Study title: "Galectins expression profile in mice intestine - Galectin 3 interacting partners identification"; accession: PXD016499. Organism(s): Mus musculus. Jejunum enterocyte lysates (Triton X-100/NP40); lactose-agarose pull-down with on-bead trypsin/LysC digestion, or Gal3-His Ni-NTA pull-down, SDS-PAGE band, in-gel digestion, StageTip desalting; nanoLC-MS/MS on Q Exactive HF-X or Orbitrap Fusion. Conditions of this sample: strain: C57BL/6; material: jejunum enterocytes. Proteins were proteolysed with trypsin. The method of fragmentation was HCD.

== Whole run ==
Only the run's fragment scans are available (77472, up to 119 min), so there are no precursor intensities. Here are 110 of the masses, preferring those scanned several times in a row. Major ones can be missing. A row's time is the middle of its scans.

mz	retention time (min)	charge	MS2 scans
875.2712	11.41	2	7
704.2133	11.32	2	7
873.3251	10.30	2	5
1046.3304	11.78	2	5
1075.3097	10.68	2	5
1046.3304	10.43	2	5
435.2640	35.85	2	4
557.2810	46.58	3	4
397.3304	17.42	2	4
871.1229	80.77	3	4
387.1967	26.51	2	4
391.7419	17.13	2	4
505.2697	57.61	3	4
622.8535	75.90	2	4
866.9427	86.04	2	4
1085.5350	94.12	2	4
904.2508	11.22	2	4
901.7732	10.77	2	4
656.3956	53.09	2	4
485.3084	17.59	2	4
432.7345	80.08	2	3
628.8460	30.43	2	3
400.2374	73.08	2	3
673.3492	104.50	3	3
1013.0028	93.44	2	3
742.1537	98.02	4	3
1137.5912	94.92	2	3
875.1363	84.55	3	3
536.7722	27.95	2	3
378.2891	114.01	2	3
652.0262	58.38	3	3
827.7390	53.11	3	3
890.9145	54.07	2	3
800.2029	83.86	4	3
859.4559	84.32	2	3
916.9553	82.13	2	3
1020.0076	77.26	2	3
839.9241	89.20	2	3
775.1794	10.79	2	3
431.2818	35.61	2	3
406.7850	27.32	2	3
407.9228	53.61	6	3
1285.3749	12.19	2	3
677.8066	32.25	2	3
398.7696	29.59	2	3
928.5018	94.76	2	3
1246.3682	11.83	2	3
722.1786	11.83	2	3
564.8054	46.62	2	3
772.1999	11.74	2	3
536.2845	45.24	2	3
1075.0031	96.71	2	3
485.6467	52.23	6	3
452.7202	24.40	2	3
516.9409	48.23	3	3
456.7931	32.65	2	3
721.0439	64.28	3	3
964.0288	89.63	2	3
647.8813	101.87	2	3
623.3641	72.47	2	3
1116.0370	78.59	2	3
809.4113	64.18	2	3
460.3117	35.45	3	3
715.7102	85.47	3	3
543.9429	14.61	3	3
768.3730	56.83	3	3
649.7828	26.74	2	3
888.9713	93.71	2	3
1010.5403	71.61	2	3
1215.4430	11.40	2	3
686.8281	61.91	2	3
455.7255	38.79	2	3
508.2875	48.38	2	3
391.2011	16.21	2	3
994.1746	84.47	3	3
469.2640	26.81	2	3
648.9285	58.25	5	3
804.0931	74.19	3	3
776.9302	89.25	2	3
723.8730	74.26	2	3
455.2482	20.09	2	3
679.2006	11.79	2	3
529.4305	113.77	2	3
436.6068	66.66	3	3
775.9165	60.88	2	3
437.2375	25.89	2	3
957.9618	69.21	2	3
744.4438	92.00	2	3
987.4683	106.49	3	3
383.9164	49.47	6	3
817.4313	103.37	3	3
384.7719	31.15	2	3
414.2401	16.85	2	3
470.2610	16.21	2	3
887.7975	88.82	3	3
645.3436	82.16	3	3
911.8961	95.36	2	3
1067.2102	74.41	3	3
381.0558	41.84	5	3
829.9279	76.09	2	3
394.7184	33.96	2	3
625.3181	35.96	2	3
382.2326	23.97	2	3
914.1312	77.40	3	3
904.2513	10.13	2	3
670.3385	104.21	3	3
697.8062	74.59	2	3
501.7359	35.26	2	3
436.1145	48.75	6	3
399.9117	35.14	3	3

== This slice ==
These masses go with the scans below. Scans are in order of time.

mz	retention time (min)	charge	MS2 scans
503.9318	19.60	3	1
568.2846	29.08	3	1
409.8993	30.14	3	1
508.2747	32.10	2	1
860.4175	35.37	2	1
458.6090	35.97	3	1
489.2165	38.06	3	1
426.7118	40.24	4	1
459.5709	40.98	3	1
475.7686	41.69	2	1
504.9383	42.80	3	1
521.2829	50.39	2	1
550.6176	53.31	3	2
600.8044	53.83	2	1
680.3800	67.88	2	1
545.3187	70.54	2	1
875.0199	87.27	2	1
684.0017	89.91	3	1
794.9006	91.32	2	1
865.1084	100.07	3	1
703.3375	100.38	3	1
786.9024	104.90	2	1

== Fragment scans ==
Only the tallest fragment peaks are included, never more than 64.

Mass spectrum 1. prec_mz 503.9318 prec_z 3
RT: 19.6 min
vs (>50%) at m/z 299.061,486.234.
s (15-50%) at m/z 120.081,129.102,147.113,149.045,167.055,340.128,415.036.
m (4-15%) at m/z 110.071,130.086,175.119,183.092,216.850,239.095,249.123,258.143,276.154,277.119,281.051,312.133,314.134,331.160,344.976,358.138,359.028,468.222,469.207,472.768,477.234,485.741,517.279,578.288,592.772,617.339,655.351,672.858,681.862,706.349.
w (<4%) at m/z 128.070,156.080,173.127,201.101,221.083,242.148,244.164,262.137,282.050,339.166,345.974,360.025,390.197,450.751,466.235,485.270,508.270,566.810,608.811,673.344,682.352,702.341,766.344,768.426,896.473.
Annotated peaks: 147.113 y1, 262.137 y2, 390.197 y3, 655.351 y5, 768.426 y6, 517.279 y8(2+), 566.810 y9(2+), 617.339 y10(2+), 681.862 y11(2+), 277.119 b2, 477.234 b4, 129.102 y1-H2O, 130.086 y1-NH3, 508.270 y8-H2O(2+), 672.858 y11-H2O(2+), 673.344 b11-H2O(2+), 249.123 a2, 110.071 Imm-H, 120.081 Imm-F
Proposed sequence: FETVHQIHKQDK 99%

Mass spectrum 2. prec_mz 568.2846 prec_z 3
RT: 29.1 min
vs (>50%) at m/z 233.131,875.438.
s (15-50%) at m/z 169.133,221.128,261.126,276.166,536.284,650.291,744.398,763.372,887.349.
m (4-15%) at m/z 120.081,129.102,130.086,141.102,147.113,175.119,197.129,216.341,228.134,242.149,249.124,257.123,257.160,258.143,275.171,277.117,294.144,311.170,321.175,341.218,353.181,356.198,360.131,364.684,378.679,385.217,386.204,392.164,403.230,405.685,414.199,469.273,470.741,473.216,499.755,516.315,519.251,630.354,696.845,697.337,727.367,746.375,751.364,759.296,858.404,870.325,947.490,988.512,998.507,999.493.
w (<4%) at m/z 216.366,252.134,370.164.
Annotated peaks: 175.119 y1, 276.166 y2, 519.251 y4, 650.291 y5, 763.372 y6, 947.490 y8, 696.845 y12(2+), 746.375 y13(2+), 311.170 b3, 378.679 b7(2+), 414.199 b8(2+), 470.741 b9(2+), 294.144 b3-NH3, 370.164 b7-NH3(2+), 405.685 b8-NH3(2+)
Proposed sequence: NPVHNGHALLMQDTR 99%
Likely also present: M[Oxidation]IMNNIQQK, 2+, precursor 568.28. Ions: 147.113 y1, 261.126 b2, 275.171 y2, 392.164 b3, 403.230 y3, 516.315 y4, 630.354 y5, 744.398 y6, 875.438 y7

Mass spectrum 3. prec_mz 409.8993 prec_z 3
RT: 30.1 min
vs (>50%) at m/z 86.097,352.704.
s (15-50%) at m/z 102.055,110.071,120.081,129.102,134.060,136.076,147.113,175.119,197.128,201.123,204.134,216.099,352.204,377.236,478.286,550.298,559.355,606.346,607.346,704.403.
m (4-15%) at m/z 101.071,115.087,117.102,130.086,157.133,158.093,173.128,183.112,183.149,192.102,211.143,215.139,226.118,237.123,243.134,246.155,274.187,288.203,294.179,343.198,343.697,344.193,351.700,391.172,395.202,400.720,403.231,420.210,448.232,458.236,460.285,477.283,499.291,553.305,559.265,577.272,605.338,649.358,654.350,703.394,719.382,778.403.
Annotated peaks: 175.119 y1, 274.187 y2, 403.231 y3, 550.298 y4, 649.358 y5, 778.403 y6, 458.236 y7(2+), 158.093 y1-NH3, 183.112 b2-NH3, 86.097 Imm-L/I, 102.055 Imm-E, 110.071 Imm-H, 120.081 Imm-F
Proposed sequence: KAIHEVFEVR 99%

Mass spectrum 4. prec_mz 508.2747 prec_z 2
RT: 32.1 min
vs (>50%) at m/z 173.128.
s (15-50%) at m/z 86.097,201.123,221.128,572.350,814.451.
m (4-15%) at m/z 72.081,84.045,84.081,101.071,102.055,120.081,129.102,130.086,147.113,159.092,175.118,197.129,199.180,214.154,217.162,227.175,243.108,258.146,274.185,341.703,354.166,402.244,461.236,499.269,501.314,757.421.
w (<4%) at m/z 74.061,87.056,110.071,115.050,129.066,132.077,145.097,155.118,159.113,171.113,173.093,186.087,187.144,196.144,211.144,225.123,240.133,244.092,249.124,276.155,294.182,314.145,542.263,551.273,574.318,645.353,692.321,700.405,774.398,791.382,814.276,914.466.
Annotated peaks: 147.113 y1, 276.155 y2, 461.236 y4, 574.318 y5, 645.353 y6, 774.398 y7, 129.102 y1-H2O, 130.086 y1-NH3, 258.146 y2-H2O, 225.123 b2-NH3, 354.166 b3-NH3, 101.071 a1, 214.154 a2, 499.269 precursor-H2O(2+), 84.045 Imm-E-H2O, 84.081 Imm-K-NH3, 86.097 Imm-L/I, 102.055 Imm-E
Proposed sequence: QLEALGQEK 99%

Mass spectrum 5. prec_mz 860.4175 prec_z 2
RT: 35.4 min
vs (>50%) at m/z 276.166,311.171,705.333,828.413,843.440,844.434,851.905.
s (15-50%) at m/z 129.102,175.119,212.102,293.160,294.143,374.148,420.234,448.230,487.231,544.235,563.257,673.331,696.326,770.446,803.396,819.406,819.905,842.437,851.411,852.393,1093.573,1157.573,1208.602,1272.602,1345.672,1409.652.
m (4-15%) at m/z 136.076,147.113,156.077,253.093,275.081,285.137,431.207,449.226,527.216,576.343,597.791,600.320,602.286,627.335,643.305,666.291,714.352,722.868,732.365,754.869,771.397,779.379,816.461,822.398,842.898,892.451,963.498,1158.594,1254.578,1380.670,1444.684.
Compared with scan 2, the neutral mass is about 16.99 Da heavier. Shared peaks include scan 2's b3, y1 and y2. Moved by the same mass, divided by the ion's charge: scan 2's y12(2+) to 705.333, y13(2+) to 754.869.
Annotated peaks: 175.119 y1, 276.166 y2, 666.291 y5, 779.379 y6, 892.451 y7, 963.498 y8, 1157.573 y10, 1272.602 y11, 1409.652 y12, 705.333 y12(2+), 754.869 y13(2+), 803.396 y14(2+), 212.102 b2, 311.171 b3, 448.230 b4, 563.257 b5, 1444.684 b13, 602.286 y5-CH4SO, 1093.573 y10-CH4SO, 1208.602 y11-CH4SO, 1254.578 y11-H2O, 673.331 y12-CH4SO(2+), 696.326 y12-H2O(2+), 722.868 y13-CH4SO(2+), 771.397 y14-CH4SO(2+), 293.160 b3-H2O, 294.143 b3-NH3, 431.207 b4-NH3, 1380.670 b13-CH4SO, 420.234 a4, 828.413 precursor-CH4SO(2+), 851.411 precursor-H2O(2+), 851.905 precursor-NH3(2+), 253.093 internal HN[Deamidated]
Proposed sequence: NPVHN[Deamidated]GHALLM[Oxidation]QDTR 99%

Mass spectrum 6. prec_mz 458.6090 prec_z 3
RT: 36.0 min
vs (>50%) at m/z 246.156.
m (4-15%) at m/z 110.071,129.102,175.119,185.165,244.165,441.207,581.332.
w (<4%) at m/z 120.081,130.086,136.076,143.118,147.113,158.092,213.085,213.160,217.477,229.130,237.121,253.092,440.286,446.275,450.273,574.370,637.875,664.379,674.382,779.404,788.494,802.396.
Annotated peaks: 175.119 y1, 446.275 y4, 574.370 y5, 788.494 y7, 581.332 y11(2+), 637.875 y12(2+), 213.160 b2, 158.092 y1-NH3, 450.273 y8-NH3(2+), 185.165 a2
Proposed sequence: VIGSTQTIKGITR 90%

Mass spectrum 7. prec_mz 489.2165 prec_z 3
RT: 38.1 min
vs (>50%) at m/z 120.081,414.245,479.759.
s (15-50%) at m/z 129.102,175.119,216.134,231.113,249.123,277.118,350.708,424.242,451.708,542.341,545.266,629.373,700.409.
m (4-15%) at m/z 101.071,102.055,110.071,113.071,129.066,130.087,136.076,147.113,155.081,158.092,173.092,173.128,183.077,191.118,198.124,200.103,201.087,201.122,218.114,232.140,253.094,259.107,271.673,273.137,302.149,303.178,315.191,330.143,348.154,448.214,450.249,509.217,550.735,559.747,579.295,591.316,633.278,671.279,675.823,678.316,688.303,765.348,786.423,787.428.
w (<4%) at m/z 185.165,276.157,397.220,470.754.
Annotated peaks: 175.119 y1, 232.140 y2, 303.178 y3, 450.249 y4, 579.295 y5, 765.348 y7, 451.708 y8(2+), 509.217 y9(2+), 559.747 y10(2+), 633.278 y11(2+), 201.087 b2, 348.154 b3, 158.092 y1-NH3, 550.735 y10-H2O(2+), 183.077 b2-H2O, 330.143 b3-H2O, 102.055 a1, 173.092 a2, 110.071 Imm-H, 120.081 Imm-F
Proposed sequence: EAFTDHGEEFAGR 99%

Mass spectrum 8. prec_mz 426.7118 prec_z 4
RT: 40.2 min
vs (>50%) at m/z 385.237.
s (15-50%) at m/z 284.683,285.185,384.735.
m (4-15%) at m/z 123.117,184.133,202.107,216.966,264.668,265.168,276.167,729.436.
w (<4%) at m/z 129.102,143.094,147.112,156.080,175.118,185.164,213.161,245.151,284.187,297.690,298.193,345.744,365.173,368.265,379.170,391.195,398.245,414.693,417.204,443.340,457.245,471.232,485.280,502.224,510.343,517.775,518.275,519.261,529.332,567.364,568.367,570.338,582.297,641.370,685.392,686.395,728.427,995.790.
Compared with scan 2, this peptide measures about 0.99 Da heavier. Recurring here: that scan's y1, y2 and y4. Shifted by that mass, divided by the ion's charge: scan 2's b7(2+) to 379.170, b8(2+) to 414.693, b9(2+) to 471.232.
Annotated peaks: 175.118 y1, 276.167 y2, 391.195 y3, 519.261 y4, 379.170 b7(2+), 414.693 b8(2+), 471.232 b9(2+), 502.224 y4-NH3
Proposed sequence: NPVHN[Deamidated]GHALLMQDTR 70%; else N[Deamidated]PVHNGHALLMQDTR 10%

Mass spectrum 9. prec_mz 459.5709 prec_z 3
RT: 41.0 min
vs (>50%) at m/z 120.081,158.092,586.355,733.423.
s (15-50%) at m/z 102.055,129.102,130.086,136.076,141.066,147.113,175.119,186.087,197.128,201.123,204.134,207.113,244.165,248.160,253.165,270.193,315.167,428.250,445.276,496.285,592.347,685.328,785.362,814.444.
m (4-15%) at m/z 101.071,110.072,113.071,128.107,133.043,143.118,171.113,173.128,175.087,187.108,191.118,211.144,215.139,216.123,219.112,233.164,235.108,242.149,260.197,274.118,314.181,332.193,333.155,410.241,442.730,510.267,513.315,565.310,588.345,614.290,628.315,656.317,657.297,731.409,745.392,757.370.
Annotated peaks: 147.113 y1, 204.134 y2, 332.193 y3, 445.276 y4, 592.347 y5, 270.193 b2, 496.285 b4, 656.317 b5, 785.362 b6, 129.102 y1-H2O, 130.086 y1-NH3, 187.108 y2-NH3, 314.181 y3-H2O, 315.167 y3-NH3, 428.250 y4-NH3, 253.165 b2-NH3, 175.119 b3-H2O(2+), 757.370 a6, 101.071 Imm-Q, 102.055 Imm-E, 120.081 Imm-F, 133.043 Imm-C(cam)
Proposed sequence: LRPEC[Carbamidomethyl]EFLQGK 99%

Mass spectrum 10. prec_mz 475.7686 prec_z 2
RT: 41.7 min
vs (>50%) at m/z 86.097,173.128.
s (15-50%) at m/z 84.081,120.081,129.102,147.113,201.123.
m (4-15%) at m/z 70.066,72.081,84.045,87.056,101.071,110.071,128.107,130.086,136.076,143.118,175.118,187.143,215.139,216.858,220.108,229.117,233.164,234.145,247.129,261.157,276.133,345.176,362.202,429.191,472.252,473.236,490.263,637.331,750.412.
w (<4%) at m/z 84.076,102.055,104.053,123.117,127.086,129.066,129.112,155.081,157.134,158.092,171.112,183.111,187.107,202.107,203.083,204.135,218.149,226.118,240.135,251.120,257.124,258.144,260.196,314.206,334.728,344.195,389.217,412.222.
Annotated peaks: 147.113 y1, 234.145 y2, 362.202 y3, 490.263 y4, 637.331 y5, 750.412 y6, 201.123 b2, 314.206 b3, 129.102 y1-H2O, 130.086 y1-NH3, 344.195 y3-H2O, 345.176 y3-NH3, 472.252 y4-H2O, 473.236 y4-NH3, 183.111 b2-H2O, 173.128 a2, 233.164 internal LF-CO, 257.124 internal QQ, 261.157 internal LF, 276.133 internal FQ, 389.217 internal LFQ, 84.045 Imm-Q-NH3, 84.081 Imm-K-NH3, 86.097 Imm-L/I, 101.071 Imm-Q, 120.081 Imm-F
Proposed sequence: SILFQQSK 99%

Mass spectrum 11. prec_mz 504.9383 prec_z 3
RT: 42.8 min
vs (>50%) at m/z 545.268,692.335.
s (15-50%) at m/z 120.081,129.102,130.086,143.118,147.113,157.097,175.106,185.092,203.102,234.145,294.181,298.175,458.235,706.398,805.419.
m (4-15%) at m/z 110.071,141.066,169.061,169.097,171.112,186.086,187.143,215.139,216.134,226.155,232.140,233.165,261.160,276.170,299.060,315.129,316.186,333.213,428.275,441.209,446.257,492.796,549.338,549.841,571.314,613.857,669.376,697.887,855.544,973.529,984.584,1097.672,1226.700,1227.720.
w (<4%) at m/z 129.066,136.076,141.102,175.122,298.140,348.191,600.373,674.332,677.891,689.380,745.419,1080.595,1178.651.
Annotated peaks: 147.113 y1, 745.419 y6, 973.529 y8, 571.314 y10(2+), 171.112 b2, 129.102 y1-H2O, 130.086 y1-NH3, 143.118 a2
Proposed sequence: GLSNPAEVEALREK 90%
Likely also present: VGQEIEVRPGIVSK, 3+, precursor 504.29. Ions: 157.097 b2, 234.145 y2, 333.213 y3, 600.373 y6, 855.544 y8, 984.584 y9, 1097.672 y10, 1178.651 b11

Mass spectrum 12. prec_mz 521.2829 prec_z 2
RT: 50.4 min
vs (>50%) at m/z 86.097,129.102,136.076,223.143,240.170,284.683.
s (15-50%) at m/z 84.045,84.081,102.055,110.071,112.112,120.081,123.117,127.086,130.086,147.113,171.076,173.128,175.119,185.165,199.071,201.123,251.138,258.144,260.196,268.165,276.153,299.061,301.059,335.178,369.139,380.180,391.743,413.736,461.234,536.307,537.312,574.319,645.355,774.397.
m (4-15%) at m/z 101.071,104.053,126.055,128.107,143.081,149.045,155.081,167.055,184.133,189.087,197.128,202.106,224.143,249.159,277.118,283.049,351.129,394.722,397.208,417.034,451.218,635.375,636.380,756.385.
Compared with scan 4, the neutral mass is about 26.02 Da heavier. Recurring here: scan 4's y1, y2, y4, y5, y6 and y7.
Annotated peaks: 147.113 y1, 276.153 y2, 461.234 y4, 574.319 y5, 645.355 y6, 774.397 y7, 155.081 b1, 268.165 b2, 397.208 b3, 129.102 y1-H2O, 130.086 y1-NH3, 258.144 y2-H2O, 756.385 y7-H2O, 251.138 b2-NH3, 380.180 b3-NH3, 451.218 b4-NH3, 127.086 a1, 240.170 a2, 84.045 Imm-E-H2O, 84.081 Imm-K-NH3, 86.097 Imm-L/I, 101.071 Imm-Q, 102.055 Imm-E
Proposed sequence: [Delta:H(2)C(2)]-QLEALGQEK 80%

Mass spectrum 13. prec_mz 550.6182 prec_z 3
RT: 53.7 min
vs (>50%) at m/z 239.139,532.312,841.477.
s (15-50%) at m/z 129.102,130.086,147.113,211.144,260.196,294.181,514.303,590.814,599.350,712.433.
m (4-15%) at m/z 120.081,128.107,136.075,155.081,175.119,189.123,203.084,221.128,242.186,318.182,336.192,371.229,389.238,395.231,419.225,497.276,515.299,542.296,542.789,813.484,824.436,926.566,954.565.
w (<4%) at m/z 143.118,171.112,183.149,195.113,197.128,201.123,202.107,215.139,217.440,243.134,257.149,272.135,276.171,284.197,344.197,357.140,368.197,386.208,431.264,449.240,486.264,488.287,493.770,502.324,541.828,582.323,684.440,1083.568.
Annotated peaks: 175.119 y1, 1083.568 y10, 590.814 y11(2+), 357.140 b4, 120.081 Imm-F
Proposed sequence: DSPGIPPSAGAHQLFR 90%
Likely also present: SRLELLELK, 2+, precursor 550.84. Ions: 147.113 y1, 260.196 y2, 389.238 y3, 486.264 b4, 502.324 y4, 599.350 b5, 712.433 b6, 841.477 b7, 954.565 b8

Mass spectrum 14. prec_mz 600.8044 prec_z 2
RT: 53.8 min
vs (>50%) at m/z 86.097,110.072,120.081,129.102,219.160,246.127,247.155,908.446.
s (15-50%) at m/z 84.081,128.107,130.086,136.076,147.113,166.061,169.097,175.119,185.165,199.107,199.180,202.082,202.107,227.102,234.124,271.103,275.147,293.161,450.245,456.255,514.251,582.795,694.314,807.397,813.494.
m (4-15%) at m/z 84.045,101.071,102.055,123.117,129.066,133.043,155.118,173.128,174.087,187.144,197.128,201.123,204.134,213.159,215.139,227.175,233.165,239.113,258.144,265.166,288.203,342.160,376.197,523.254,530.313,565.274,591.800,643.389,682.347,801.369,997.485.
Annotated peaks: 175.119 y1, 450.245 y3, 565.274 y4, 694.314 y5, 807.397 y6, 908.446 y7, 523.254 y8(2+), 293.161 b2, 514.251 y8-H2O(2+), 275.147 b2-H2O, 376.197 b3-H2O, 128.107 a1, 265.166 a2, 591.800 precursor-H2O(2+), 84.045 Imm-E-H2O, 86.097 Imm-L/I, 101.071 Imm-Q, 102.055 Imm-E, 110.072 Imm-H, 120.081 Imm-F
Proposed sequence: [Acetyl]-IHTLEDFQR 80%

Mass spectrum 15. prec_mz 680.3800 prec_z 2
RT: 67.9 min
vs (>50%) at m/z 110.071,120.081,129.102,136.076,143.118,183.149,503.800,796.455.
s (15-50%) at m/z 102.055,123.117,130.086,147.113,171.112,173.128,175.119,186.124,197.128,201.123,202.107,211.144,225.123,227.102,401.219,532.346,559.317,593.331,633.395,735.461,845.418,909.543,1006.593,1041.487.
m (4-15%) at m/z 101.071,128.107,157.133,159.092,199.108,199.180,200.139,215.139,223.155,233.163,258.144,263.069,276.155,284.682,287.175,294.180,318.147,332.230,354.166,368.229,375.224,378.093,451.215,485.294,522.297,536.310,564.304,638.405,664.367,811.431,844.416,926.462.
Annotated peaks: 147.113 y1, 332.230 y3, 532.346 y5, 633.395 y6, 796.455 y7, 909.543 y8, 1006.593 y9, 503.800 y9(2+), 225.123 b2, 354.166 b3, 451.215 b4, 564.304 b5, 129.102 y1-H2O, 130.086 y1-NH3, 559.317 y10-H2O(2+), 197.128 a2, 536.310 a5, 258.144 internal SLG, 101.071 Imm-Q, 102.055 Imm-E, 136.076 Imm-Y
Proposed sequence: [Gln->pyro-Glu]-QLEPIYTSLGKK 99%

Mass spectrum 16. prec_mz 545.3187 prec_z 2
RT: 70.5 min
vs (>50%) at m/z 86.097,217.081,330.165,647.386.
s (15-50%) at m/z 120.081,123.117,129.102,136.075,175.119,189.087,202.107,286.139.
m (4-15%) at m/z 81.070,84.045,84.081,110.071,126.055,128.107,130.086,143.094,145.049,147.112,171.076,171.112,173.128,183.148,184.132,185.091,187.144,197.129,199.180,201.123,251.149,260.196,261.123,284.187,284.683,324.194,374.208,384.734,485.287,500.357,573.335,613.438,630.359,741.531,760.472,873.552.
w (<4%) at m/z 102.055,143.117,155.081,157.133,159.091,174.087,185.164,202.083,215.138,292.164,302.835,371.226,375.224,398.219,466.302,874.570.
Annotated peaks: 175.119 y1, 647.386 y5, 324.194 y5(2+), 760.472 y6, 873.552 y7, 217.081 b2, 330.165 b3, 630.359 y5-NH3, 189.087 a2, 261.123 internal PY, 374.208 internal IPY, 84.045 Imm-E-H2O, 86.097 Imm-L/I, 102.055 Imm-E, 136.075 Imm-Y
Proposed sequence: SELIPYLVR 98%

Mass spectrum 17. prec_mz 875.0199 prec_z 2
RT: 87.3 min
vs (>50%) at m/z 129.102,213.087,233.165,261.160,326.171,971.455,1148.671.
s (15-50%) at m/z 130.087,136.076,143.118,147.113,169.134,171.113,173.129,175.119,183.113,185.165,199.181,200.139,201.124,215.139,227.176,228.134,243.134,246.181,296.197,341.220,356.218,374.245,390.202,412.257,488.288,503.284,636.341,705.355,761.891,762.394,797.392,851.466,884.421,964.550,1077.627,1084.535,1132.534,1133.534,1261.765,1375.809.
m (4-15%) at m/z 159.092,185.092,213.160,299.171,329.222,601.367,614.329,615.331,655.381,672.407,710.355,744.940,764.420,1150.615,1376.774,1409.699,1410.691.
Annotated peaks: 147.113 y1, 246.181 y2, 636.341 y5, 764.420 y6, 851.466 y7, 964.550 y8, 1077.627 y9, 1148.671 y10, 1261.765 y11, 1375.809 y12, 744.940 y13(2+), 261.160 b2, 374.245 b3, 488.288 b4, 601.367 b5, 672.407 b6, 129.102 y1-H2O, 130.087 y1-NH3, 655.381 b6-NH3, 233.165 a2, 299.171 internal NLA, 341.220 internal LLN, 412.257 internal LNLA
Proposed sequence: FLLNLAIISKFNEVK 99%

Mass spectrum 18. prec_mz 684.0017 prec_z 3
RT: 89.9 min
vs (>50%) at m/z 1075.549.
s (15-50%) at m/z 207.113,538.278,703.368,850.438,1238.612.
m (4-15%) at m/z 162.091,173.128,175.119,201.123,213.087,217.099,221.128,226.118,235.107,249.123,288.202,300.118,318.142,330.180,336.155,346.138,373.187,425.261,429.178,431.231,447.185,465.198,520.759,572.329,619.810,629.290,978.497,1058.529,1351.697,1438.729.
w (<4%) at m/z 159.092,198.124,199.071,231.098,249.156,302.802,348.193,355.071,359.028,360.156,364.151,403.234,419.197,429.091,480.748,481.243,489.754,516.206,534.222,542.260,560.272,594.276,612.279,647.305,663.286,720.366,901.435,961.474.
Annotated peaks: 175.119 y1, 288.202 y2, 425.261 y3, 572.329 y4, 703.368 y5, 850.438 y6, 978.497 y7, 489.754 y7(2+), 1075.549 y8, 538.278 y8(2+), 1238.612 y9, 619.810 y9(2+), 1351.697 y10, 1438.729 y11, 235.107 b2, 364.151 b3, 465.198 b4, 961.474 y7-NH3, 481.243 y7-NH3(2+), 1058.529 y8-NH3, 217.099 b2-H2O, 346.138 b3-H2O, 447.185 b4-H2O, 207.113 a2, 336.155 a3, 173.128 internal SL-CO, 198.124 internal PQ-CO, 201.123 internal SL, 213.087 internal ET-H2O, 221.128 internal TF-CO, 226.118 internal PQ, 231.098 internal ET, 249.123 internal TF, 330.180 internal FSL-H2O, 348.193 internal FSL, 373.187 internal PQF
Proposed sequence: FSETFSLYPQFMFHLR 99%

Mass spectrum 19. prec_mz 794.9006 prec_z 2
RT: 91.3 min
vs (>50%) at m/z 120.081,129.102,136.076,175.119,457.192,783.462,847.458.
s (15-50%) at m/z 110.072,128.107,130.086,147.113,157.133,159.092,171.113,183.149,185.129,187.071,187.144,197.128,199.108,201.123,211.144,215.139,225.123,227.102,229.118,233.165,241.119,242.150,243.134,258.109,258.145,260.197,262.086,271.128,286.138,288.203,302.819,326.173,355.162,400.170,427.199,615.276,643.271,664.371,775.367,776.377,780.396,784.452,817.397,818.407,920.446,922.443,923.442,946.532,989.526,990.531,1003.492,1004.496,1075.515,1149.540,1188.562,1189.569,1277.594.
Annotated peaks: 147.113 y1, 260.197 y2, 847.458 y7, 946.532 y8, 271.128 b2, 400.170 b3, 457.192 b4, 643.271 b5, 129.102 y1-H2O, 130.086 y1-NH3, 783.462 y7-CH4SO, 128.107 a1, 243.134 a2, 615.276 a5, 159.092 Imm-W
Proposed sequence: [Acetyl]-LDEGWVPLETM[Oxidation]IK 80%

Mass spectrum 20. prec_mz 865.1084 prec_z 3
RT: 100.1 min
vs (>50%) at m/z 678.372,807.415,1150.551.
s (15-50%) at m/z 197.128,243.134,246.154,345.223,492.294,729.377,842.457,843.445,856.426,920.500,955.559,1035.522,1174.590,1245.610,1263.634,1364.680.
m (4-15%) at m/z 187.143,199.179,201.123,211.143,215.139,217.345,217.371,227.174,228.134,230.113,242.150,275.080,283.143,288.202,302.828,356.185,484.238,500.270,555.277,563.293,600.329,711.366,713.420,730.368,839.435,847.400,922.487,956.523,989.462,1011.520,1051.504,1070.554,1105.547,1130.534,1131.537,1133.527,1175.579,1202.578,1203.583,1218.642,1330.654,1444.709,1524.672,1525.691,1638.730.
Annotated peaks: 246.154 y2, 345.223 y3, 492.294 y4, 678.372 y5, 807.415 y6, 920.500 y7, 1035.522 y8, 1150.551 y9, 1263.634 y10, 1364.680 y11, 1638.730 y13, 243.134 b2, 500.270 b4, 729.377 b6, 842.457 b7, 955.559 b8, 1330.654 b11, 1051.504 b17(2+), 1174.590 b19(2+), 1133.527 y9-NH3, 1245.610 y10-H2O, 711.366 b6-H2O, 356.185 b6-H2O(2+), 215.139 a2, 199.179 internal IL-CO, 227.174 internal IL, 228.134 internal LN, 230.113 internal TQ, 242.150 internal QI, 275.080 internal NC[Carbamidomethyl]
Proposed sequence: IEKETQILNC[Carbamidomethyl]TLDDIEWFVAR 90%

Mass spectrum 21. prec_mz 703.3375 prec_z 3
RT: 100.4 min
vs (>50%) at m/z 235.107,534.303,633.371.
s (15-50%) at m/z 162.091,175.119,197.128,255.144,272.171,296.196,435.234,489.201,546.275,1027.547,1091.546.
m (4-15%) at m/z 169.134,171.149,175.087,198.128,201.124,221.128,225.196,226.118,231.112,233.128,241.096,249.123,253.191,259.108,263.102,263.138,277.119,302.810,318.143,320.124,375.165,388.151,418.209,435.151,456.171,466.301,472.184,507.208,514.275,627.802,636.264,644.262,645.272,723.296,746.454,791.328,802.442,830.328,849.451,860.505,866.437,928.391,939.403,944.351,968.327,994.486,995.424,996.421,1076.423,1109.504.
Annotated peaks: 175.119 y1, 866.437 y6, 994.486 y7, 1091.546 y8, 546.275 y8(2+), 627.802 y9(2+), 277.119 b2, 507.208 b4, 1027.547 y8-CH4SO, 514.275 y8-CH4SO(2+), 259.108 b2-H2O, 388.151 b3-H2O, 489.201 b4-H2O, 636.264 b5-H2O, 723.296 b6-H2O, 162.091 a1, 249.123 a2
Proposed sequence: [Acetyl]-FSETFSLYPQFM[Oxidation]FHLR 35%

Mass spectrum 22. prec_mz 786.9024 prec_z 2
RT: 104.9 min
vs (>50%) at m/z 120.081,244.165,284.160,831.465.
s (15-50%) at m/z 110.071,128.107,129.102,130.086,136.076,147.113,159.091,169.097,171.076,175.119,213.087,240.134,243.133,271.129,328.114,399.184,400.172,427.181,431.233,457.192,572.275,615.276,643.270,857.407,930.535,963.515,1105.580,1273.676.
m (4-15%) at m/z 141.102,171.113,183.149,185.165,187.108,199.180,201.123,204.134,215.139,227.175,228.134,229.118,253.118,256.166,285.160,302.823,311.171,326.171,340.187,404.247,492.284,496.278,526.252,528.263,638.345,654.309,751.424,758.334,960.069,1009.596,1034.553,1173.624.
Annotated peaks: 147.113 y1, 492.284 y4, 831.465 y7, 930.535 y8, 1173.624 y10, 271.129 b2, 400.172 b3, 457.192 b4, 643.270 b5, 129.102 y1-H2O, 130.086 y1-NH3, 253.118 b2-H2O, 128.107 a1, 243.133 a2, 615.276 a5, 340.187 internal PLE, 572.275 internal PLETM, 159.091 Imm-W
Proposed sequence: [Acetyl]-LDEGWVPLETMIK 85%

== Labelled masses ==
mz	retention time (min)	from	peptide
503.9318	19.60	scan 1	FETVHQIHKQDK
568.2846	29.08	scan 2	NPVHNGHALLMQDTR
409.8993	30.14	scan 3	KAIHEVFEVR
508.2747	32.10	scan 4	QLEALGQEK
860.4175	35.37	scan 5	NPVHN[Deamidated]GHALLM[Oxidation]QDTR
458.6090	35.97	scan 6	VIGSTQTIKGITR
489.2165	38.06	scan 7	EAFTDHGEEFAGR
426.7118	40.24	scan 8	NPVHN[Deamidated]GHALLMQDTR (site uncertain)
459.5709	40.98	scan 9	LRPEC[Carbamidomethyl]EFLQGK
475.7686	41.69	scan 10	SILFQQSK
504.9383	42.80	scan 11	GLSNPAEVEALREK
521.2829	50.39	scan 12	[Delta:H(2)C(2)]-QLEALGQEK (uncertain)
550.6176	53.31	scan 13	DSPGIPPSAGAHQLFR
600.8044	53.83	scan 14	[Acetyl]-IHTLEDFQR (uncertain)
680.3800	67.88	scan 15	[Gln->pyro-Glu]-QLEPIYTSLGKK
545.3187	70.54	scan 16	SELIPYLVR
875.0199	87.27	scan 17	FLLNLAIISKFNEVK
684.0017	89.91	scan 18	FSETFSLYPQFMFHLR
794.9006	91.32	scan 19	[Acetyl]-LDEGWVPLETM[Oxidation]IK (uncertain)
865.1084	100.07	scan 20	IEKETQILNC[Carbamidomethyl]TLDDIEWFVAR
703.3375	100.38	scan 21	[Acetyl]-FSETFSLYPQFM[Oxidation]FHLR (only a guess)
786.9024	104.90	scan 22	[Acetyl]-LDEGWVPLETMIK